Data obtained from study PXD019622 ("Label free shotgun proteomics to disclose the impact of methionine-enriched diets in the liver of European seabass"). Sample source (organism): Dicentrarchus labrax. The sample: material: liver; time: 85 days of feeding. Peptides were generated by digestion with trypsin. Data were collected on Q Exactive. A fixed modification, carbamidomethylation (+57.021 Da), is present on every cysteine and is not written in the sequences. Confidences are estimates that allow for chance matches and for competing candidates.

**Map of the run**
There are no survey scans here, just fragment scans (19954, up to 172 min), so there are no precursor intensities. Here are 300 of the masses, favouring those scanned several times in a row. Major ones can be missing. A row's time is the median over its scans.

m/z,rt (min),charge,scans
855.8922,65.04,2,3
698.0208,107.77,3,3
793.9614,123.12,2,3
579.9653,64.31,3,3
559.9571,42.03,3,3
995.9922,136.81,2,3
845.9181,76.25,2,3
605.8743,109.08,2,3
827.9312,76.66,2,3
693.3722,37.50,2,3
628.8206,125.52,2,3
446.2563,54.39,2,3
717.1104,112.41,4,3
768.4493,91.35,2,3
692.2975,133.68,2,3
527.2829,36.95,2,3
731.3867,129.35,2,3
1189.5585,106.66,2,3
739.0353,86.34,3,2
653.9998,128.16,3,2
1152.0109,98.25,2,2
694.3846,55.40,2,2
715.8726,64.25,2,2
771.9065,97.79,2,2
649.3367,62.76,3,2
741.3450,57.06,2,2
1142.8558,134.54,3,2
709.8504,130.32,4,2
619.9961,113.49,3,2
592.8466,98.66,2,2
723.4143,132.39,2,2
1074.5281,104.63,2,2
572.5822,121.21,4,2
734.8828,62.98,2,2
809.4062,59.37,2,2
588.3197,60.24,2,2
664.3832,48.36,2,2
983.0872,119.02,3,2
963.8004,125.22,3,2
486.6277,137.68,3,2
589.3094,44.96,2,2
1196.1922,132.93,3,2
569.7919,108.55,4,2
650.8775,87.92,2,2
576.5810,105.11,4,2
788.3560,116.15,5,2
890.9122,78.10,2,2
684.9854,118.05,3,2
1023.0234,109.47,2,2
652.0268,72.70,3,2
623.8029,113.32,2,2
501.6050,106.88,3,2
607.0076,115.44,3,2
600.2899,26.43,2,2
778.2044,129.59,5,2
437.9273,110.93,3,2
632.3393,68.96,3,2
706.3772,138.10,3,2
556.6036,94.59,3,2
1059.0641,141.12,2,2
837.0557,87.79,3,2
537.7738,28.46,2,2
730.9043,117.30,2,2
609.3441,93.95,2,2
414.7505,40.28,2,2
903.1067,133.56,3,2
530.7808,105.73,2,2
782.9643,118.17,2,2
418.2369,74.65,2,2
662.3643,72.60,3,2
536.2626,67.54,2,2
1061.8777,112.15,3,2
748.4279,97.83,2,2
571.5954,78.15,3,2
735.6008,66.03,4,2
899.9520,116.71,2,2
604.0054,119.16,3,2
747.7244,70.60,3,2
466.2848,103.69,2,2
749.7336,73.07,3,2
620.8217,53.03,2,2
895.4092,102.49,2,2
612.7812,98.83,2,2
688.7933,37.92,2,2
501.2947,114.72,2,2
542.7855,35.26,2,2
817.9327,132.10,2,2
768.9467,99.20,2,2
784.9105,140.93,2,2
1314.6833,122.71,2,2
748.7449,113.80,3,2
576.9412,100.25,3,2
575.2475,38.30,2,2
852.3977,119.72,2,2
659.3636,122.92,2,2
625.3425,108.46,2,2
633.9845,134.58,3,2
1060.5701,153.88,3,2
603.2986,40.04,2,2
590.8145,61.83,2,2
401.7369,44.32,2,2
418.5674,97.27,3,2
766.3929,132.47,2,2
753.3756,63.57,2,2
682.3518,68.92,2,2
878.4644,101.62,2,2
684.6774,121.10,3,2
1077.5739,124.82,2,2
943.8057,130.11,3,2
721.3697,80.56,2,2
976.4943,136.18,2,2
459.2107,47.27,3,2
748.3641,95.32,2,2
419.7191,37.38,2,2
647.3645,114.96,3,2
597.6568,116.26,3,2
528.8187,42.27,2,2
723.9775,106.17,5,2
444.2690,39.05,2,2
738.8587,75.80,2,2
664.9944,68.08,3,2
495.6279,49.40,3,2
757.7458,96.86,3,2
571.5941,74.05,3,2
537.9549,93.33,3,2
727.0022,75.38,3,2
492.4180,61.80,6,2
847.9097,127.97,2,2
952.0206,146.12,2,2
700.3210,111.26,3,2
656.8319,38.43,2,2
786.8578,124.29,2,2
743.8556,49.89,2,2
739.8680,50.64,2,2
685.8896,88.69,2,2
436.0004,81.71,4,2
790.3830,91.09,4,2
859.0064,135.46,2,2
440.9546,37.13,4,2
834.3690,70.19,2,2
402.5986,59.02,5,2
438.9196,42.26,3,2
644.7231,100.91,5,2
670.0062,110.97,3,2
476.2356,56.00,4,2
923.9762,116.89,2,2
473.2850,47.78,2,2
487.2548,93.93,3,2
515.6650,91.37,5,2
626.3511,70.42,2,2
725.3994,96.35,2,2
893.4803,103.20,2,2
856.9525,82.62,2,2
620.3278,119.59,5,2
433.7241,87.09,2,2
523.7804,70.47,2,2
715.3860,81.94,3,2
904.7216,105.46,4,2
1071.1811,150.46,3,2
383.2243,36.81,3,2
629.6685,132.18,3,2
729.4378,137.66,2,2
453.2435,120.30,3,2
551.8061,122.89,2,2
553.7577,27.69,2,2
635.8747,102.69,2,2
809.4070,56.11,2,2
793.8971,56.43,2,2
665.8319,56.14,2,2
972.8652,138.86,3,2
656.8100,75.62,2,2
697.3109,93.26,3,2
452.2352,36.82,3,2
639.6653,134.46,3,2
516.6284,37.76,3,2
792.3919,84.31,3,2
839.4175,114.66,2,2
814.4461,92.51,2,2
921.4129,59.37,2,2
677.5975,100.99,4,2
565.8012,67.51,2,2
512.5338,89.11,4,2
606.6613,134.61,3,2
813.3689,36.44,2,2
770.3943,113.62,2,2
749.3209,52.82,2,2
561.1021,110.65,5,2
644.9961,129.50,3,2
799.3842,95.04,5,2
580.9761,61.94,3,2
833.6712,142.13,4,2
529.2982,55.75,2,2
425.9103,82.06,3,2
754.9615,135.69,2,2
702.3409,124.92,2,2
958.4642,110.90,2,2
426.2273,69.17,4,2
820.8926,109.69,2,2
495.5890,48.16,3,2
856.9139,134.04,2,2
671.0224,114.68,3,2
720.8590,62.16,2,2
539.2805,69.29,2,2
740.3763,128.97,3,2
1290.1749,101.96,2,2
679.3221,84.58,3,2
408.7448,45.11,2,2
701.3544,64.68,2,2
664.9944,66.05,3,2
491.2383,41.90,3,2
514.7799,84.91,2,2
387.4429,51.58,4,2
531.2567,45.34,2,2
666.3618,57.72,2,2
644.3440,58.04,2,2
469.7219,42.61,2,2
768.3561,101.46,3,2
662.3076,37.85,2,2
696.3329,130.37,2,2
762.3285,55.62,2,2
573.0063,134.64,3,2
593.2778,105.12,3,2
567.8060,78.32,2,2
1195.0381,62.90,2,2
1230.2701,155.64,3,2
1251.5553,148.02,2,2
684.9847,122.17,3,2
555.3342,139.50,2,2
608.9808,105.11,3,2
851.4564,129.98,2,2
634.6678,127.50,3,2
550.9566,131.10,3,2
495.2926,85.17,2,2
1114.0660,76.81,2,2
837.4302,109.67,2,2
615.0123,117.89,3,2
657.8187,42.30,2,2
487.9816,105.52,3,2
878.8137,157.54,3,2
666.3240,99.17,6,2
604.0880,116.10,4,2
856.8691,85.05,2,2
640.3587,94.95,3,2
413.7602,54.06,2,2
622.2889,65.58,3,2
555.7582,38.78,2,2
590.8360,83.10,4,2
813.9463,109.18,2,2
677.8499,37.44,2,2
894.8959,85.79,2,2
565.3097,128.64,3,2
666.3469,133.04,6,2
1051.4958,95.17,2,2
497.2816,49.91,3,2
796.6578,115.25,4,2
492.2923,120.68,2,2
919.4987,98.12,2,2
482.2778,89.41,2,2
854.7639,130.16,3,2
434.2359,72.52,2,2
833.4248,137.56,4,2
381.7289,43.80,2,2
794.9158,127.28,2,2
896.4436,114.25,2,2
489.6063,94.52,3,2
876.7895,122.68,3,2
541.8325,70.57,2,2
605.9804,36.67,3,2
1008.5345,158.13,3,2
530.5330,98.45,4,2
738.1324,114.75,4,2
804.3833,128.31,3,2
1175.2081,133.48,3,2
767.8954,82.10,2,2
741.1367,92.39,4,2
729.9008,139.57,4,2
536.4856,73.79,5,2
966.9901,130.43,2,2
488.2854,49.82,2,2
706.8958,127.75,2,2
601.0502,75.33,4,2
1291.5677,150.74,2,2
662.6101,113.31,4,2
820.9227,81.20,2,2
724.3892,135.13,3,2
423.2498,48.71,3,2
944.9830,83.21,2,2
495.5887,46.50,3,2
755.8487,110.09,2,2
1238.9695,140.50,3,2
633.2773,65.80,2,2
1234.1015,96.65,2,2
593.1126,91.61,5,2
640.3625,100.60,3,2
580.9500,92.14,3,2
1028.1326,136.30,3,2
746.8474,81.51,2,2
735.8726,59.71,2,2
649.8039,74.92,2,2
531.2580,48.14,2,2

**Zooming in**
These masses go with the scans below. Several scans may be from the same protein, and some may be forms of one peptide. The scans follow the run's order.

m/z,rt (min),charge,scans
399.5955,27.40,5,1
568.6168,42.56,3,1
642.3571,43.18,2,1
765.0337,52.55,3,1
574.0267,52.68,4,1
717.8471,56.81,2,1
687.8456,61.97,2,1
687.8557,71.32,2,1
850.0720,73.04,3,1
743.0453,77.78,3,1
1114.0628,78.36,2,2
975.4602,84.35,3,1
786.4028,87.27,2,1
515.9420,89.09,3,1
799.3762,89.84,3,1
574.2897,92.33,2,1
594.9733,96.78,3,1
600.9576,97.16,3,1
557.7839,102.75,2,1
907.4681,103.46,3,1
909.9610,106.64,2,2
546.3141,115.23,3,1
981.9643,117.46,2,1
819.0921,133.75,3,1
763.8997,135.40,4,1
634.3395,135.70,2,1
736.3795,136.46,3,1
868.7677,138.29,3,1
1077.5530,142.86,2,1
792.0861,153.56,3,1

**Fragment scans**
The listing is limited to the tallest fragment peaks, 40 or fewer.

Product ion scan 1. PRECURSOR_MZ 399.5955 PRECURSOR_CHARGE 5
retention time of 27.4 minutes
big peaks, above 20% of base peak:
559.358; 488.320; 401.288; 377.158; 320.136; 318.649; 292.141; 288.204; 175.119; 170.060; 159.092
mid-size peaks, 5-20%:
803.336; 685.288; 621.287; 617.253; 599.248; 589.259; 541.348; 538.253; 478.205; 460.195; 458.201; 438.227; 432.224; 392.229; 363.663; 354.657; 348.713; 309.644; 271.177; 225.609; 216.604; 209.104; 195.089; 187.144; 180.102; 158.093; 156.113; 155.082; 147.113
Peak identities: y1 (175.119), y2 (288.204), y3 (401.288), y4 (488.320), y5 (559.358), y6++ (348.713), y7++ (392.229), y11+++ (438.227), y1-NH3 (158.093), y2-NH3 (271.177), y5-H2O (541.348), b3-H2O (320.136), b4-H2O (377.158), b5-H2O (478.205), internal HG (195.089), internal AH (209.104), immonium W (159.092)
Match: EAHGTWERDESHASIIR (confidence 99%)
Source protein: Methionine-R-sulfoxide reductase B2, mitochondrial (armc3, A0A8C4NMI6)

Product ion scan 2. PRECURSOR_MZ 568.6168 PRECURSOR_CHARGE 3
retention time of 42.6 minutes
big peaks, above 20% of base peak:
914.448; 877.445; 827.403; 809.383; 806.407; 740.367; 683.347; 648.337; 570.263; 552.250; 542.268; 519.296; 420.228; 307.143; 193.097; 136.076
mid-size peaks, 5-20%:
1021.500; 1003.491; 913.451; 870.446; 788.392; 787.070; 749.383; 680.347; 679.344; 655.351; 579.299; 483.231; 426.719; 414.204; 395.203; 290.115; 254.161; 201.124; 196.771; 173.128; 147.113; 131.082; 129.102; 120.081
Peak identities: y1 (147.113), y2 (307.143), y3 (420.228), y4 (519.296), y5 (648.337), y6 (749.383), y7 (806.407), y8 (877.445), y10 (1021.500), b2 (254.161), b4 (483.231), b5 (570.263), b6 (683.347), b7 (740.367), b8 (827.403), b8++ (414.204), y1-H2O (129.102), y2-NH3 (290.115), y7-H2O (788.392), y10-H2O (1003.491), b5-H2O (552.250), b8-H2O (809.383), a5 (542.268), a6 (655.351), internal SL-CO (173.128), internal SL (201.124)
Match: RPDNSLGSAGTEVLCK (confidence 99%)
Source protein: Methionine-R-sulfoxide reductase B2, mitochondrial (armc3, A0A8C4NMI6)

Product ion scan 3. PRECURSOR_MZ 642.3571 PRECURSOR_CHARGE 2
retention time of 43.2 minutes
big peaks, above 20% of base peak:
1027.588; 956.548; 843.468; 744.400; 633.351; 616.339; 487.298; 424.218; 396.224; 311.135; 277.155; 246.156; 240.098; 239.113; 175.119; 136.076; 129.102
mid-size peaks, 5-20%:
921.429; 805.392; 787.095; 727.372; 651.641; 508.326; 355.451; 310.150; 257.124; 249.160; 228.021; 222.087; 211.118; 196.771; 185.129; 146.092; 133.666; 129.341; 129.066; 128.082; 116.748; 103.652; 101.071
Peak identities: y1 (175.119), y2 (246.156), y4 (487.298), y5 (616.339), y6 (744.400), y7 (843.468), y8 (956.548), y9 (1027.588), b2 (257.124), y6-NH3 (727.372), b2-H2O (239.113), b2-NH3 (240.098), b3-H2O (310.150), b3-NH3 (311.135), b4-NH3 (424.218), a1 (101.071), prec-H2O++ (633.351), internal AL (185.129)
Match: QQALVQEQLAR (confidence 99%)
Source protein: Coiled-coil-helix-coiled-coil-helix domain containing 6b (A0A8C4DQD6)

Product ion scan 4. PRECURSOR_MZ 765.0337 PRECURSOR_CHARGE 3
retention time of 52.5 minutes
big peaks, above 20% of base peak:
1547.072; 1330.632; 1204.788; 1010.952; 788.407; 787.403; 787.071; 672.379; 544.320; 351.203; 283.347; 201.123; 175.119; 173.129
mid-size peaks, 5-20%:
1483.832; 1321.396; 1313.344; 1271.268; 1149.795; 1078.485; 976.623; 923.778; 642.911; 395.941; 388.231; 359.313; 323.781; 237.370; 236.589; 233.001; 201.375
Peak identities: y1 (175.119), y3 (388.231), y5 (544.320), y6 (672.379), y7 (787.403), y12 (1330.632), b2 (201.123), b9 (1078.485), a2 (173.129)
Match: SLESYHFVDENGKDQGVNVR (confidence 90%)
Source protein: Clathrin interactor 1a (clint1a, A0A8C4DP94)

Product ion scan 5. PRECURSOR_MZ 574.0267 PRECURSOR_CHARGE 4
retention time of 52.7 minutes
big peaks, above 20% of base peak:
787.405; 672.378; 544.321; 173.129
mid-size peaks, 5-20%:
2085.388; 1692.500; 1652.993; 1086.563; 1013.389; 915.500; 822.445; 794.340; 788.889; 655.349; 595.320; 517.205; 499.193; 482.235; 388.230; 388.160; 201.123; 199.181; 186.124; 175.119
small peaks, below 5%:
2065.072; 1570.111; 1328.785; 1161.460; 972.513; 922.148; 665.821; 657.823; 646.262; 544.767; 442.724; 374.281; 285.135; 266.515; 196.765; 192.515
Same neutral mass as scan 4, at another charge and at about the same time. Recurring here: scan 4's b2, y1, y3, y5, y6 and y7.
Peak identities: y1 (175.119), y3 (388.230), y5 (544.321), y6 (672.378), y7 (787.405), y8 (915.500), y9 (972.513), y10 (1086.563), y12++ (665.821), y14++ (788.889), b2 (201.123), b8++ (482.235), y6-NH3 (655.349), a2 (173.129), internal GK (186.124), internal HF (285.135), internal SYH (388.160), internal ESYH (517.205)
Match: SLESYHFVDENGKDQGVNVR (confidence 99%)
Source protein: Clathrin interactor 1a (clint1a, A0A8C4DP94)

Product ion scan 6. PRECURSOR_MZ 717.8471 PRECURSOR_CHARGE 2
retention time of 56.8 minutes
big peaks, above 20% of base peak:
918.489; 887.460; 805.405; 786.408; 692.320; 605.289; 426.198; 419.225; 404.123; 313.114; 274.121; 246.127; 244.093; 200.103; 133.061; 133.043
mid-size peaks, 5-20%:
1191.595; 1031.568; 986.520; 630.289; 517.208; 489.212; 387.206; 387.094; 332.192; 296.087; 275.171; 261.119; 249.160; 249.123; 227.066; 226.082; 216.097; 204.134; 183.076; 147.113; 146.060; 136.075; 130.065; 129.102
Peak identities: y1 (147.113), y2 (204.134), y3 (275.171), y4 (332.192), y5 (419.225), y7 (605.289), y8 (692.320), y9 (805.405), y10 (918.489), y11 (1031.568), y12 (1191.595), b2 (244.093), b3 (404.123), b4 (517.208), b5 (630.289), y1-H2O (129.102), b2-H2O (226.082), b2-NH3 (227.066), b3-NH3 (387.094), a2 (216.097), a4 (489.212), internal CI-CO (246.127), internal CI (274.121), internal CIL (387.206), immonium C(cam) (133.043)
Match: DQCILISGESGAGK (confidence 98%)
Source protein: Myosin Ic, paralog b (LOC127361914, A0A8C4EQU7)

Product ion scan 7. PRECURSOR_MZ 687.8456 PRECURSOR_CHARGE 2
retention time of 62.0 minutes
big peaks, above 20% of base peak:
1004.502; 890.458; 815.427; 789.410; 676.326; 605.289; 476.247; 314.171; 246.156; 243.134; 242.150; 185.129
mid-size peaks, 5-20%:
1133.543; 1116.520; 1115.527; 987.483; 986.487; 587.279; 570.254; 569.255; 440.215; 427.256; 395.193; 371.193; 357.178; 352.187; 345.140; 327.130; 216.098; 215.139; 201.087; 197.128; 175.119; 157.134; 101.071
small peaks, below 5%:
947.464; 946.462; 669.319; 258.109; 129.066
Peak identities: y1 (175.119), y2 (246.156), y4 (476.247), y5 (605.289), y6 (676.326), y7 (789.410), y8 (890.458), y9 (1004.502), y10 (1133.543), b2 (129.066), b3 (242.150), b4 (371.193), y5-H2O (587.279), y9-H2O (986.487), y9-NH3 (987.483), y10-H2O (1115.527), y10-NH3 (1116.520), b6-NH3 (569.255), a2 (101.071), internal AL-CO (157.134), internal AL (185.129), internal TL-H2O (197.128), internal AE (201.087), internal TL (215.139), internal NT (216.098), internal LE (243.134), internal ALE (314.171), internal ENT-H2O (327.130), internal ENT (345.140), internal LEN (357.178)
Match: GALENTLAETEAR (confidence 99%)
Source protein: Keratin 93 (krt94, A0A8C4ILG3) (or a close relative)

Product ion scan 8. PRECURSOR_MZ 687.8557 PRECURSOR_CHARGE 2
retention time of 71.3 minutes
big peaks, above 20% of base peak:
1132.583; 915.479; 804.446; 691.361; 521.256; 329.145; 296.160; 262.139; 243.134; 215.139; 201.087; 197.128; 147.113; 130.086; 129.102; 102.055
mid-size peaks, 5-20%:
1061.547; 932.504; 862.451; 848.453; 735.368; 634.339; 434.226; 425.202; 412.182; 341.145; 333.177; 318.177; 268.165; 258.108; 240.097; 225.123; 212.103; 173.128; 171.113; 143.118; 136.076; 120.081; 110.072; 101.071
Peak identities: nothing assigned
Match: not identified

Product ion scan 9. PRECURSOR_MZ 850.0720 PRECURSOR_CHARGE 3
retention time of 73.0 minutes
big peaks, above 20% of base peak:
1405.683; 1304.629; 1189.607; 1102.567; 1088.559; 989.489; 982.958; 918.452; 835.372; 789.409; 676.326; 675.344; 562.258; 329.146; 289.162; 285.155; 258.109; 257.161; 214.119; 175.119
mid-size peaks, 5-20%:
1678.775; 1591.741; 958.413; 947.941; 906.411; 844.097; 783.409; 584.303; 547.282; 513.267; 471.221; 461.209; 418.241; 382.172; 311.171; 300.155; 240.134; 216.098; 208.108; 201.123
Peak identities: y1 (175.119), y3 (418.241), y4 (547.282), y5 (676.326), y6 (789.409), y7 (918.452), y8 (989.489), y9 (1088.559), y10 (1189.607), y11 (1304.629), y12 (1405.683), y14 (1591.741), y15 (1678.775), y18++ (982.958), b3 (214.119), b4 (285.155), b6 (471.221), b7 (584.303), a4 (257.161), internal TV (201.123), internal NT (216.098), internal AAD (258.109), internal ADL (300.155), internal AAAD (329.146)
Match: AAAAADLANTSGETDTVAEIEEKDR (confidence 99%)
Source protein: ATP-dependent clpX-like chaperone, mitochondrial (clpxb, A0A8C4NR75)

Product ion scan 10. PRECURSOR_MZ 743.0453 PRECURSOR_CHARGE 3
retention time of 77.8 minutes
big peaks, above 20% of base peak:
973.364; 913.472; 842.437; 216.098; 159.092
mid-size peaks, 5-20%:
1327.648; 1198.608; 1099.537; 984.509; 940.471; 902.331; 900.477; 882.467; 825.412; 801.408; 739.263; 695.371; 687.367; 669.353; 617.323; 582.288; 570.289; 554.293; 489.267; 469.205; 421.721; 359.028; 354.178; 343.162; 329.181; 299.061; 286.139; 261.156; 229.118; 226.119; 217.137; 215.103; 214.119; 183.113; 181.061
Peak identities: y2 (261.156), y4 (489.267), y5 (617.323), y7 (842.437), y7++ (421.721), y8 (913.472), y9 (984.509), y10 (1099.537), y11 (1198.608), y12 (1327.648), b2 (216.098), b3 (329.181), b7 (687.367), b8 (801.408), b9 (900.477), y7-NH3 (825.412), b6-H2O (570.289), b7-H2O (669.353), b9-H2O (882.467), internal VN (214.119), internal VD (215.103), internal PQ (226.119), internal VE (229.118), internal VDA (286.139), internal NVE (343.162), internal PQQ (354.178), internal PQQD (469.205), internal PQQDL (582.288)
Match: SQLTGTVNVEVDAAPQQDLNK (confidence 99%)
Source protein: Keratin 93 (krt94, A0A8C4ILG3) (or a close relative)

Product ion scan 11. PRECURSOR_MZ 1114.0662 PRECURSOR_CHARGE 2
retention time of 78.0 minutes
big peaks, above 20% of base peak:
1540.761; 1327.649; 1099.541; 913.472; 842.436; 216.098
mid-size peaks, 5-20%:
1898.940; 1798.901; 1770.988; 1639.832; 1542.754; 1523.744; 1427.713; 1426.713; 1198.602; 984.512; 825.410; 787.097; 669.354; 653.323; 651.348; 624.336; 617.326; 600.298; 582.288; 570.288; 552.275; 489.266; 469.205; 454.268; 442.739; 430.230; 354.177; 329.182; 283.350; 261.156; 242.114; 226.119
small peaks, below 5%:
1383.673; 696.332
The same neutral mass as scan 10, at another charge and at about the same time. The peaks in common include scan 10's y4, y5, y7, y8, y9, y10, y11 and y12.
Peak identities: y2 (261.156), y4 (489.266), y5 (617.326), y7 (842.436), y8 (913.472), y9 (984.512), y10 (1099.541), y11 (1198.602), y12 (1327.649), y13 (1426.713), y14 (1540.761), y15 (1639.832), y18 (1898.940), b2 (216.098), b3 (329.182), b4 (430.230), y5-NH3 (600.298), y7-NH3 (825.410), y14-NH3 (1523.744), b6-H2O (570.288), b7-H2O (669.354), internal PQ (226.119), internal PQQ (354.177), internal PQQD (469.205), internal PQQDL (582.288), internal PQQDLN (696.332), y13 isotope (1427.713)
Match: SQLTGTVNVEVDAAPQQDLNK (confidence 99%)
Source protein: Keratin 93 (krt94, A0A8C4ILG3) (or a close relative)

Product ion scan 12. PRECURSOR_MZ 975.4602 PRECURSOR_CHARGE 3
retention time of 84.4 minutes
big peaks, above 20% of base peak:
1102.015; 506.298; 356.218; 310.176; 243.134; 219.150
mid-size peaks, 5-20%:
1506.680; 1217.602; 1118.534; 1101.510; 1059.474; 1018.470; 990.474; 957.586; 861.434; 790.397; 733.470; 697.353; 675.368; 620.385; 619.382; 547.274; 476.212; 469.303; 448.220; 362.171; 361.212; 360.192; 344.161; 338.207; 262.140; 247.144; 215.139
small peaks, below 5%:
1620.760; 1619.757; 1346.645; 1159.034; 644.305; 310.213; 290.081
Peak identities: y2 (262.140), y3 (361.212), y5 (547.274), y6 (675.368), y7 (790.397), y8 (861.434), y9 (990.474), y10 (1118.534), y11 (1217.602), y12 (1346.645), y13 (1506.680), y14 (1619.757), y20++ (1102.015), y21++ (1159.034), b2 (247.144), y10-NH3 (1101.510), a2 (219.150), internal PTY-H2O (344.161), internal PTY (362.171), internal PTYN (476.212), internal PTYNPA (644.305), y14 isotope (1620.760)
Match: VFPTYNPATGEQICEVQEADKADVDK (confidence 99%)
Source protein: Aldehyde dehydrogenase 1 family, member A2 (A0A8C4GT73)

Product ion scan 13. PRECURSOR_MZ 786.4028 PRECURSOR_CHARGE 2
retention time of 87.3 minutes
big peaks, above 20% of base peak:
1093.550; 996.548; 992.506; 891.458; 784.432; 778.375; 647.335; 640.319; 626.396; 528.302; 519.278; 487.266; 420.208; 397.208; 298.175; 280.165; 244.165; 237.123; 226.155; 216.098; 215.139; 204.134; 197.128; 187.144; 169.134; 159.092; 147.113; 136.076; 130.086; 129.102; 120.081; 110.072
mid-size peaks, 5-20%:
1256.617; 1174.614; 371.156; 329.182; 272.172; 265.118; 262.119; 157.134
Peak identities: y1 (147.113), y2 (204.134), y4 (420.208), y5 (519.278), y6 (647.335), y7 (778.375), y8 (891.458), y9 (992.506), y10 (1093.550), y11 (1256.617), b2 (215.139), y1-H2O (129.102), y1-NH3 (130.086), b2-H2O (197.128), b3-H2O (298.175), a2 (187.144), internal TY-CO (237.123), internal TY (265.118), immonium Y (136.076)
Match: LTTYTTLMQVSEGK (confidence 99%)
Source protein: Acid ceramidase (asah1b, A0A8C4IGN0)

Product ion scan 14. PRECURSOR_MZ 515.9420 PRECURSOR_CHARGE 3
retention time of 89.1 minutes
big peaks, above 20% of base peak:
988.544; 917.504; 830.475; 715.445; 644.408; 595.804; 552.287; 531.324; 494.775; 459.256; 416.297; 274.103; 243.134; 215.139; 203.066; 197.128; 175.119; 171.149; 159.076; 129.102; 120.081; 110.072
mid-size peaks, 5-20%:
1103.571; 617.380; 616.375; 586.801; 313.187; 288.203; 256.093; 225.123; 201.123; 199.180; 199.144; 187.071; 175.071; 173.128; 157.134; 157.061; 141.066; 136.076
Peak identities: nothing assigned
Match: unassigned

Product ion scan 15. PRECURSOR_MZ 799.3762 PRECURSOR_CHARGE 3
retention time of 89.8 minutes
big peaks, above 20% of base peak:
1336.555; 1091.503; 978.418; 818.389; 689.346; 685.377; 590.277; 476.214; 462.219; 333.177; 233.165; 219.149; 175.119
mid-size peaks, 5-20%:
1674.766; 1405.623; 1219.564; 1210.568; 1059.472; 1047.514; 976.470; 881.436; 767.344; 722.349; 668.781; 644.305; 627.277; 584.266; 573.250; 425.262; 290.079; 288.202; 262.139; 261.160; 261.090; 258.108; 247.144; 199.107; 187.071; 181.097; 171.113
Relative to scan 12, this peptide measures about 528.25 Da lighter. The peaks in common include scan 12's b2 and y2. Moved by the same mass: that scan's y8 to 333.177 (y3 here), y9 to 462.219 (y4 here), y10 to 590.277 (y5 here), y11 to 689.346 (y6 here), y12 to 818.389 (y7 here).
Peak identities: y2 (262.139), y3 (333.177), y4 (462.219), y5 (590.277), y6 (689.346), y7 (818.389), y8 (978.418), y9 (1091.503), y10 (1219.564), y12 (1405.623), y15 (1674.766), b2 (247.144), b6 (722.349), y5-NH3 (573.250), a2 (219.149), internal PT-CO (171.113), internal PT-H2O (181.097), internal GE (187.071), internal PT (199.107), internal EQ (258.108), internal CE (290.079), internal PTYN (476.214), internal PATGEQ (584.266), internal PTYNPA (644.305)
Match: VFPTYNPATGEQICEVQEADK (confidence 99%)
Source protein: Aldehyde dehydrogenase 1 family, member A2 (A0A8C4GT73)

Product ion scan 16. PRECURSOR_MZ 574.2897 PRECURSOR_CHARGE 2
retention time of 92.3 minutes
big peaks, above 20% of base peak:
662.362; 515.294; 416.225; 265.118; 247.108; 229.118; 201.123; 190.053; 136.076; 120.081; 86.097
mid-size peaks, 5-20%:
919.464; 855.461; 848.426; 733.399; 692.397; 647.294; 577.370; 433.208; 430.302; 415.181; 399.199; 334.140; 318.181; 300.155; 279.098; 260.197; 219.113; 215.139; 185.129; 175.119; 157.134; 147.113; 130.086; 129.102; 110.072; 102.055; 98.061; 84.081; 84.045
Peak identities: y1 (175.119), y4 (416.225), y5 (515.294), y6 (662.362), y7 (733.399), y8 (848.426), y9 (919.464), b2 (229.118), b3 (300.155), b4 (415.181), y4-NH3 (399.199), a2 (201.123), internal LA-CO (157.134), internal LA (185.129), internal AF (219.113), internal AFV (318.181), internal DAF (334.140), internal DAFV (433.208), immonium L/I (86.097), immonium F (120.081)
Match: DLADAFVPSGR (confidence 99%)
Source protein: Acid ceramidase (asah1b, A0A8C4IGN0)

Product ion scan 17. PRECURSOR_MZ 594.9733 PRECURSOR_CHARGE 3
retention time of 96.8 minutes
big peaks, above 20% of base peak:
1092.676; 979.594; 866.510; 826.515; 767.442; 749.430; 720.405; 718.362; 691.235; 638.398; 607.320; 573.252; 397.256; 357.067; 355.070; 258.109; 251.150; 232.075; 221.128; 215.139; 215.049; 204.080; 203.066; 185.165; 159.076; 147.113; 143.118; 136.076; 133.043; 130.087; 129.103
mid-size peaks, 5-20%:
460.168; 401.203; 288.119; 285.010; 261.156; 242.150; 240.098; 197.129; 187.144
Peak identities: y1 (147.113), y3 (397.256), y5 (638.398), y6 (767.442), y7 (866.510), y8 (979.594), y9 (1092.676), b2 (232.075), b6 (691.235), y1-H2O (129.103), y1-NH3 (130.087), y6-H2O (749.430), a2 (204.080), internal SD (203.066), internal EQ-H2O (240.098), internal QL (242.150), internal HI (251.150), internal EQ (258.109), internal SDEQ (460.168), immonium C(cam) (133.043)
Match: ACSDEQLLVELQHIK (confidence 99%)
Source protein: E3 ubiquitin-protein ligase HUWE1 (huwe1, A0A8C4I1S7)

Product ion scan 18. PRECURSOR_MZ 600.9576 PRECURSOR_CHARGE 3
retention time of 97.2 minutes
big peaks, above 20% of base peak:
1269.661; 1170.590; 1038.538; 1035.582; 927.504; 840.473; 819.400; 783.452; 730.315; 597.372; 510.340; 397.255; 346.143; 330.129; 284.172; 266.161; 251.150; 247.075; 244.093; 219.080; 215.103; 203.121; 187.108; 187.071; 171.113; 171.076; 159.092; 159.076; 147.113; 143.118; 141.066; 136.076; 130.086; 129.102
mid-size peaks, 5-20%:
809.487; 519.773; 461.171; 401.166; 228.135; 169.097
Peak identities: y1 (147.113), y2 (284.172), y3 (397.255), y4 (510.340), y5 (597.372), y6 (783.452), y7 (840.473), y8 (927.504), y10 (1170.590), y11 (1269.661), b2 (187.071), b4 (401.166), y1-H2O (129.102), y1-NH3 (130.086), y2-H2O (266.161), y9-NH3 (1038.538), y9-NH3++ (519.773), a2 (159.076), internal DV-CO (187.108), internal DV (215.103), internal DM-CO (219.080), internal DQ (244.093), internal DM (247.075), internal LH (251.150), internal DVD (330.129), internal VDM (346.143), internal DVDM (461.171), immonium W (159.092)
Match: ADVDMVDQSGWSLLHK (confidence 99%)
Source protein: Ankyrin repeat and FYVE domain containing 1 (ankfy1, A0A8C4E7S8)

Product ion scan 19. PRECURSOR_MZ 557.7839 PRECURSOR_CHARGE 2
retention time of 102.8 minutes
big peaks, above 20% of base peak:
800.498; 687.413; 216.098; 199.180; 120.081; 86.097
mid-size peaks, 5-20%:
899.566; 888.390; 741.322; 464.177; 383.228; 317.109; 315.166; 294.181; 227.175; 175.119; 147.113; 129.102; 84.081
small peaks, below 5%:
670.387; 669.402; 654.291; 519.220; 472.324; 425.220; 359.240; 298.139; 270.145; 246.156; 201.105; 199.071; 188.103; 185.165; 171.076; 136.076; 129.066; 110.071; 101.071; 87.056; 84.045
Peak identities: y1 (147.113), y2 (294.181), y3 (425.220), y5 (654.291), y6 (741.322), y7 (888.390), b2 (227.175), y1-H2O (129.102), a2 (199.180), internal SND (317.109), internal FSND (464.177), immonium K-NH3 (84.081), immonium L/I (86.097), immonium N (87.056), immonium F (120.081)
Match: LIFSNDMFK (confidence 99%)
Source protein: Poly [ADP-ribose] polymerase (A0A8P4FXR8)
Apparently also in the isolation window: TNVIQSLLAR, charge 2, m/z 557.83; its peaks: y1 (175.119), b2 (216.098), y2 (246.156), b3 (315.166), y3 (359.240), y4 (472.324), y6 (687.413), y7 (800.498), y8 (899.566)

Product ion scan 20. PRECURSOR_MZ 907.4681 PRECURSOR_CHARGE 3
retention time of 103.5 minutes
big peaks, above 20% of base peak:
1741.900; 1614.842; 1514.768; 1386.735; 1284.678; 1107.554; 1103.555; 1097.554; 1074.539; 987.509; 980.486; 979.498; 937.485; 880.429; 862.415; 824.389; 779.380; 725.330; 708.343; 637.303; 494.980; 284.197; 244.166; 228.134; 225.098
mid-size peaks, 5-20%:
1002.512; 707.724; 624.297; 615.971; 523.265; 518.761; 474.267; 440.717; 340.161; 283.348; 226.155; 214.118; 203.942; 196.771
Peak identities: y2 (244.166), y6 (725.330), y8 (937.485), y9 (1074.539), y11 (1284.678), y13 (1514.768), y16 (1741.900), b2 (225.098), b5 (523.265), b6 (637.303), b7 (708.343), b8 (779.380), b9 (880.429), b9++ (440.717), b10 (979.498), b11++ (518.761), b12 (1107.554), y2-H2O (226.155), b9-H2O (862.415), internal VN (214.118), internal QV (228.134)
Match: HSAQVNAATVGAVETPLHLVCSFSPK (confidence 99%)
Source protein: Ankyrin repeat and FYVE domain containing 1 (ankfy1, A0A8C4E7S8)

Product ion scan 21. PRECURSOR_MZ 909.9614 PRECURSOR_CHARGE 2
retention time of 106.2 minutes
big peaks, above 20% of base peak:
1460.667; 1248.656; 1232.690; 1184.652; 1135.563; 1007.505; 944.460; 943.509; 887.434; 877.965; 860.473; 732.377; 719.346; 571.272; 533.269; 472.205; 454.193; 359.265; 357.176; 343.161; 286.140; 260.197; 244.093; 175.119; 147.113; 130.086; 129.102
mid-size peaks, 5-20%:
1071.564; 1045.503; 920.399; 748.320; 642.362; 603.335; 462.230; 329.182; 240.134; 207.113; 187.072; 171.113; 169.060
Peak identities: y1 (147.113), y2 (260.197), y3 (359.265), y5 (603.335), y6 (732.377), y7 (860.473), y8 (1007.505), y9 (1135.563), y10 (1248.656), b2 (187.072), b3 (244.093), b4 (357.176), b5 (472.205), b6 (571.272), b13 (1460.667), y1-H2O (129.102), y1-NH3 (130.086), y8-CH4SO (943.509), y9-CH4SO (1071.564), y10-CH4SO (1184.652), b2-H2O (169.060), b5-H2O (454.193), a4 (329.182), prec-CH4SO++ (877.965), internal GL (171.113), internal GLD (286.140), internal GGLD (343.161)
Match: (ac)-SGGLDVLQM(ox)KEEDVLK (confidence 99%)
Source protein: Small ribosomal subunit protein uS2 (rpsa, K7DWA9)

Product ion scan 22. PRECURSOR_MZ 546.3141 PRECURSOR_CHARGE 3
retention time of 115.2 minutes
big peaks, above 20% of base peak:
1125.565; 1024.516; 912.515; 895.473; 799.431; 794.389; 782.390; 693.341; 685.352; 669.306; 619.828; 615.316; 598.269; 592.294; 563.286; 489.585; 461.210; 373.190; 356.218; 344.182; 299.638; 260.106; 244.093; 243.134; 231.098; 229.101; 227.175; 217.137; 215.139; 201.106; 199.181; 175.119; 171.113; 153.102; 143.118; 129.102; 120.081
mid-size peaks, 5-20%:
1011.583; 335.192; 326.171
Peak identities: y7 (799.431), y8 (912.515), y9 (1011.583), b2 (227.175), y1-H2O (129.102), y7-NH3 (782.390), y8-NH3 (895.473), a2 (199.181)
Match: LLGVN(deam)GAVLTEALTHK (confidence 80%)
Source protein: Myosin Ic, paralog b (LOC127361914, A0A8C4EQU7), if the peptide is right

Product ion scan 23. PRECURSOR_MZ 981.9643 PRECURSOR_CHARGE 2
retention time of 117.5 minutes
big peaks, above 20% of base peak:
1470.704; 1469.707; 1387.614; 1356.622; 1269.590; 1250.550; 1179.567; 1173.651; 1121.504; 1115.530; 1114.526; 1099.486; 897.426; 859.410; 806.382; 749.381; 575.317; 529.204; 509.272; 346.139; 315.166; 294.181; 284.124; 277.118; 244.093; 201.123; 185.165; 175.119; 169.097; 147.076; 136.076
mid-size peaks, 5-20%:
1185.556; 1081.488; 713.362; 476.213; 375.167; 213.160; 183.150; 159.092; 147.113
Peak identities: y1 (175.119), y7 (897.426), y9 (1099.486), y11 (1269.590), y12 (1356.622), y13 (1469.707), y15++ (859.410), b5-H2O (476.213), internal SNL (315.166), y13 isotope (1470.704)
Match: TSGTFLSGLSDCSNLTFR (confidence 90%)
Source protein: Ribosomal RNA processing 12 homolog (rrp12, A0A8C4E5T7)

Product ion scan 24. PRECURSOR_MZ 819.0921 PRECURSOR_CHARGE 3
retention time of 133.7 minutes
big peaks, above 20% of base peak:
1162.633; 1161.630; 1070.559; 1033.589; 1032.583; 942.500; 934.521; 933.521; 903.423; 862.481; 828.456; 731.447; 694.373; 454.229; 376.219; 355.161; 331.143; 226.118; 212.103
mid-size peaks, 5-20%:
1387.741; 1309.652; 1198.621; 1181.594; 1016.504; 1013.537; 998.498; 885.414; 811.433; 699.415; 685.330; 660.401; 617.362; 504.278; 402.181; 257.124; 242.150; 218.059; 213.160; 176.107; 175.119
Peak identities: y3 (376.219), y4 (504.278), y5 (617.362), y7 (828.456), y8 (942.500), y9 (1013.537), y10 (1070.559), y11 (1198.621), b2 (218.059), b3 (331.143), b4 (402.181), b9 (903.423), b10 (1016.504), y7-NH3 (811.433), y11-NH3 (1181.594), y12-NH3 (1309.652), b7-H2O (685.330), b9-H2O (885.414), b10-H2O (998.498), internal NP (212.103), internal LQ (242.150), internal QQ (257.124)
Match: CGLASLTAELLQQGANPNLQTQK (confidence 99%)
Source protein: Ankyrin repeat and FYVE domain containing 1 (ankfy1, A0A8C4E7S8)
Apparently also in the isolation window: FTPQEVAMATVTALR, charge 2, m/z 817.93; its peaks: y1 (175.119), y6 (660.401), y8 (862.481), y9 (933.521), y10 (1032.583), y11 (1161.630)

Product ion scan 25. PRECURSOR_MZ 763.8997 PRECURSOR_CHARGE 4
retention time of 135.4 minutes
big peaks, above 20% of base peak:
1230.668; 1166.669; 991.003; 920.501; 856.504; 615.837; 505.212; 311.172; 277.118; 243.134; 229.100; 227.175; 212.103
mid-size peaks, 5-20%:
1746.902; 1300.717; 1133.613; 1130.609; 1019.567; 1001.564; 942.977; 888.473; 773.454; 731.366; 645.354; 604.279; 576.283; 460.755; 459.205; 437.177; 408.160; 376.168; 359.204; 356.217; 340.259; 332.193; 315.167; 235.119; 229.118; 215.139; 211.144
Peak identities: y3 (332.193), y6 (645.354), y7 (773.454), y8 (888.473), y9 (1001.564), y10 (1130.609), y12 (1300.717), y16 (1746.902), y18++ (991.003), b2 (227.175), b3 (340.259), y3-NH3 (315.167), internal LLE (356.217), internal PMF (376.168), internal MFE (408.160), internal PHSD (437.177), internal EPMF (505.212), internal PMFEV (604.279)
Match: LLLEPMFEVPHSDIMAVELDKDVVQGK (confidence 90%)
Source protein: ATP-dependent clpX-like chaperone, mitochondrial (clpxb, A0A8C4NR75)
Apparently also in the isolation window: ALIPNVPFQM(ox)LLR, charge 2, m/z 764.44; its peaks: y7 (920.501), y8 (1019.567), y9 (1133.613), y10 (1230.668)

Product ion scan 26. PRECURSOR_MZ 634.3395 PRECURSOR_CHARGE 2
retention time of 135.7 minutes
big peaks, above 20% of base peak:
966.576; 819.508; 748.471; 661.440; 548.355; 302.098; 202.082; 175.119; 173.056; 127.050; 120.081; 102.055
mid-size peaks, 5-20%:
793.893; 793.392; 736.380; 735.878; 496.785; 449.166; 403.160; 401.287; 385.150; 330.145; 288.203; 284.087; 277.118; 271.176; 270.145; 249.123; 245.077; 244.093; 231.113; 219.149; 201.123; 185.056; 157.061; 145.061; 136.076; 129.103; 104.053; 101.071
Peak identities: y1 (175.119), y2 (288.203), y3 (401.287), y4 (548.355), y5 (661.440), y6 (748.471), y7 (819.508), y8 (966.576), b2 (173.056), b3 (302.098), b4 (449.166), y2-NH3 (271.176), b3-H2O (284.087), a2 (145.061), internal SI (201.123), internal DE (245.077), internal EF-CO (249.123), internal EF (277.118), immonium E (102.055), immonium F (120.081)
Match: GDEFASIFLIR (confidence 99%)
Source protein: Ankyrin repeat and FYVE domain containing 1 (ankfy1, A0A8C4E7S8)

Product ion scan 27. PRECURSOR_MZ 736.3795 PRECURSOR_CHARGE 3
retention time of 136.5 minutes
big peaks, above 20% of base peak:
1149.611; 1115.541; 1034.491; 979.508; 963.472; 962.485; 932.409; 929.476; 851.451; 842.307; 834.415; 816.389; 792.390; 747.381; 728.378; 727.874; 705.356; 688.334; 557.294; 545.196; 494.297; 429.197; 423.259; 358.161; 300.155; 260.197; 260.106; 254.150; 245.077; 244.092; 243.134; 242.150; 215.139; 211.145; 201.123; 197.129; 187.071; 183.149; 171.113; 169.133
Peak identities: y2 (260.197), y3 (423.259), y4 (494.297), y7 (851.451), y8 (979.508), y10 (1149.611), b5 (557.294), b6 (688.334), b7 (816.389), b8 (929.476), b10 (1115.541), y8-NH3 (962.485), internal GL (171.113), internal AD (187.071), internal LE-CO (215.139), internal QI (242.150), internal LE (243.134), internal QD (244.092), internal DE (245.077), internal MQ (260.106), internal ADL (300.155), internal DLE (358.161), internal ADLE (429.197)
Match: KADLEMQIEGLQDELAYLK (confidence 99%)
Source protein: Keratin 93 (krt94, A0A8C4ILG3) (or a close relative)

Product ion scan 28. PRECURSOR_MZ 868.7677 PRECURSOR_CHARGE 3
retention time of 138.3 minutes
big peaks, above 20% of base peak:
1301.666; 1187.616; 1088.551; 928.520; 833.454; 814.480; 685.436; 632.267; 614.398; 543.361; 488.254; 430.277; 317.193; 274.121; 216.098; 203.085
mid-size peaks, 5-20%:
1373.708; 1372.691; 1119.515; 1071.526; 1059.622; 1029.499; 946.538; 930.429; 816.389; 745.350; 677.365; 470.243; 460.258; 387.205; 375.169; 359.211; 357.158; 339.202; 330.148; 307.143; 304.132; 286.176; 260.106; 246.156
Peak identities: y2 (246.156), y3 (317.193), y4 (430.277), y5 (543.361), y6 (614.398), y7 (685.436), y8 (814.480), y9 (928.520), y10 (1088.551), y11 (1187.616), y12 (1301.666), y13 (1372.691), b2 (203.085), b3 (274.121), b4 (387.205), b5 (488.254), b12 (1119.515), y10-NH3 (1071.526), b5-H2O (470.243), a4 (359.211), a5 (460.258), internal SGA (216.098), internal VC (260.106), internal ALT (286.176)
Match: MAALTPGFSGADIANVCNEAALIAAR (confidence 99%)
Source protein: AAA+ ATPase domain-containing protein (afg3l2, A0A8P4KQC7)

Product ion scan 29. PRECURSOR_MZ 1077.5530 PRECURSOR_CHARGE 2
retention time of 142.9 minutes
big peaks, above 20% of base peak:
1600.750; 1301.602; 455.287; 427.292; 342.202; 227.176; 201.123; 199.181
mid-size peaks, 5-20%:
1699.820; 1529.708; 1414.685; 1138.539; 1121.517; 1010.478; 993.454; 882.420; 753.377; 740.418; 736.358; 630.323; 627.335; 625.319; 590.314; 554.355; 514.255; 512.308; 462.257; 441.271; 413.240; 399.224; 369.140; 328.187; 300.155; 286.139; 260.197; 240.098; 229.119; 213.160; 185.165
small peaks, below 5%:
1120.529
Peak identities: y2 (260.197), y4 (462.257), y5 (625.319), y6 (753.377), y7 (882.420), y8 (1010.478), y9 (1138.539), y10 (1301.602), y11 (1414.685), y12 (1529.708), y13 (1600.750), y14 (1699.820), b2 (227.176), b3 (342.202), b4 (455.287), b5 (554.355), b7 (740.418), y6-NH3 (736.358), y8-NH3 (993.454), y9-H2O (1120.529), y9-NH3 (1121.517), a2 (199.181), a4 (427.292), internal IV-CO (185.165), internal LD-CO (201.123), internal IV (213.160), internal LD (229.119), internal VAD (286.139), internal ADL (300.155), internal DIV (328.187), internal DIVA (399.224), internal LDIV (441.271)
Match: LLDIVADLYQQEQYSDLK (confidence 99%)
Source protein: Ankyrin repeat and FYVE domain containing 1 (ankfy1, A0A8C4E7S8)

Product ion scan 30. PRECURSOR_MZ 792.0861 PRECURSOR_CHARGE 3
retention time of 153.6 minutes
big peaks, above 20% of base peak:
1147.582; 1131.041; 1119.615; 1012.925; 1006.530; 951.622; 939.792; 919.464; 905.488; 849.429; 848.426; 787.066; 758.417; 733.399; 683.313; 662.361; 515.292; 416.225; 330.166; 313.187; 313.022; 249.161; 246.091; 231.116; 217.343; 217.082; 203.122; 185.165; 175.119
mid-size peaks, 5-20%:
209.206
Compared with scan 16, this peptide measures about 1226.67 Da heavier. Shared peaks include scan 16's y1, y4, y5, y6, y7, y8 and y9.
Peak identities: y1 (175.119), y4 (416.225), y5 (515.292), y6 (662.361), y7 (733.399), y8 (848.426), y9 (919.464), y11 (1147.582), b2 (217.082), b3 (330.166), internal NM (246.091), internal IQA (313.187)
Match: TDLVNMIQAIKDLADAFVPSGR (confidence 90%)
Source protein: Acid ceramidase (asah1b, A0A8C4IGN0)

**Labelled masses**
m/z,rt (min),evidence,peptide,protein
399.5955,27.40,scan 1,EAHGTWERDESHASIIR,armc3
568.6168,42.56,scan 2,RPDNSLGSAGTEVLCK,armc3
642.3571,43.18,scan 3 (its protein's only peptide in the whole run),QQALVQEQLAR,Coiled-coil-helix-coiled-coil-helix domain containing 6b (A0A8C4DQD6) (rests on one peptide)
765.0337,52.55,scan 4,SLESYHFVDENGKDQGVNVR,clint1a
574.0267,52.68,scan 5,SLESYHFVDENGKDQGVNVR,clint1a
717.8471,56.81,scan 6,DQCILISGESGAGK,"Myosin Ic, paralog b (A0A8C4EQU7)"
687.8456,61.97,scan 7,GALENTLAETEAR,krt94 (or a close relative)
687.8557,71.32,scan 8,not assigned,-
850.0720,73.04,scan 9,AAAAADLANTSGETDTVAEIEEKDR,clpxb
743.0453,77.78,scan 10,SQLTGTVNVEVDAAPQQDLNK,krt94 (or a close relative)
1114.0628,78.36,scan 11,SQLTGTVNVEVDAAPQQDLNK,krt94 (or a close relative)
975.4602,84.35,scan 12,VFPTYNPATGEQICEVQEADKADVDK,"Aldehyde dehydrogenase 1 family, member A2 (A0A8C4GT73)"
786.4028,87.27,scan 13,LTTYTTLMQVSEGK,asah1b
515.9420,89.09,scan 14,not assigned,-
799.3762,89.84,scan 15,VFPTYNPATGEQICEVQEADK,"Aldehyde dehydrogenase 1 family, member A2 (A0A8C4GT73)"
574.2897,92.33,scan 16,DLADAFVPSGR,asah1b
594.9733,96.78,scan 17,ACSDEQLLVELQHIK,huwe1
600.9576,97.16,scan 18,ADVDMVDQSGWSLLHK,ankfy1
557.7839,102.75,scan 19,LIFSNDMFK,Poly [ADP-ribose] polymerase (A0A8P4FXR8)
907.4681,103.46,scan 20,HSAQVNAATVGAVETPLHLVCSFSPK,ankfy1
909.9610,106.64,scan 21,(ac)-SGGLDVLQM(ox)KEEDVLK,rpsa
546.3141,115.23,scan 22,LLGVN(deam)GAVLTEALTHK (uncertain),"Myosin Ic, paralog b (A0A8C4EQU7), if the peptide is right"
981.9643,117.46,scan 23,TSGTFLSGLSDCSNLTFR,rrp12
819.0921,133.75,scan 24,CGLASLTAELLQQGANPNLQTQK,ankfy1
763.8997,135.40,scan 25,LLLEPMFEVPHSDIMAVELDKDVVQGK,clpxb
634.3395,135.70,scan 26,GDEFASIFLIR,ankfy1
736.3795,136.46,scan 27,KADLEMQIEGLQDELAYLK,krt94 (or a close relative)
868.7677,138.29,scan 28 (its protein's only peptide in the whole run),MAALTPGFSGADIANVCNEAALIAAR,afg3l2 (rests on one peptide)
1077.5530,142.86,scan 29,LLDIVADLYQQEQYSDLK,ankfy1
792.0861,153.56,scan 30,TDLVNMIQAIKDLADAFVPSGR,asah1b

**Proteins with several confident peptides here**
- Scans 1 and 2: 2 peptides of Methionine-R-sulfoxide reductase B2, mitochondrial (armc3, A0A8C4NMI6). These scans cover residues 883-915 of its 959 residues.
- Scans 7, 10, 11 and 27: 3 peptides of Keratin 93 (krt94, A0A8C4ILG3). These scans cover residues 197-215, 227-247 and 318-330 of its 410 residues.
- Scans 9 and 25: 2 peptides of ATP-dependent clpX-like chaperone, mitochondrial (clpxb, A0A8C4NR75). These scans cover residues 448-472 and 566-592 of its 625 residues.
- Scans 12 and 15: 2 peptides of Aldehyde dehydrogenase 1 family, member A2 (A0A8C4GT73). These scans cover residues 82-107 of its 546 residues.
- Scans 13, 16 and 30: 3 peptides of Acid ceramidase (asah1b, A0A8C4IGN0). These scans cover residues 68-89 and 364-377 of its 392 residues.
- Scans 18, 20, 24, 26 and 29: 5 peptides of Ankyrin repeat and FYVE domain containing 1 (ankfy1, A0A8C4E7S8). These scans cover residues 57-74, 283-298, 303-339 and 505-527 of its 1164 residues.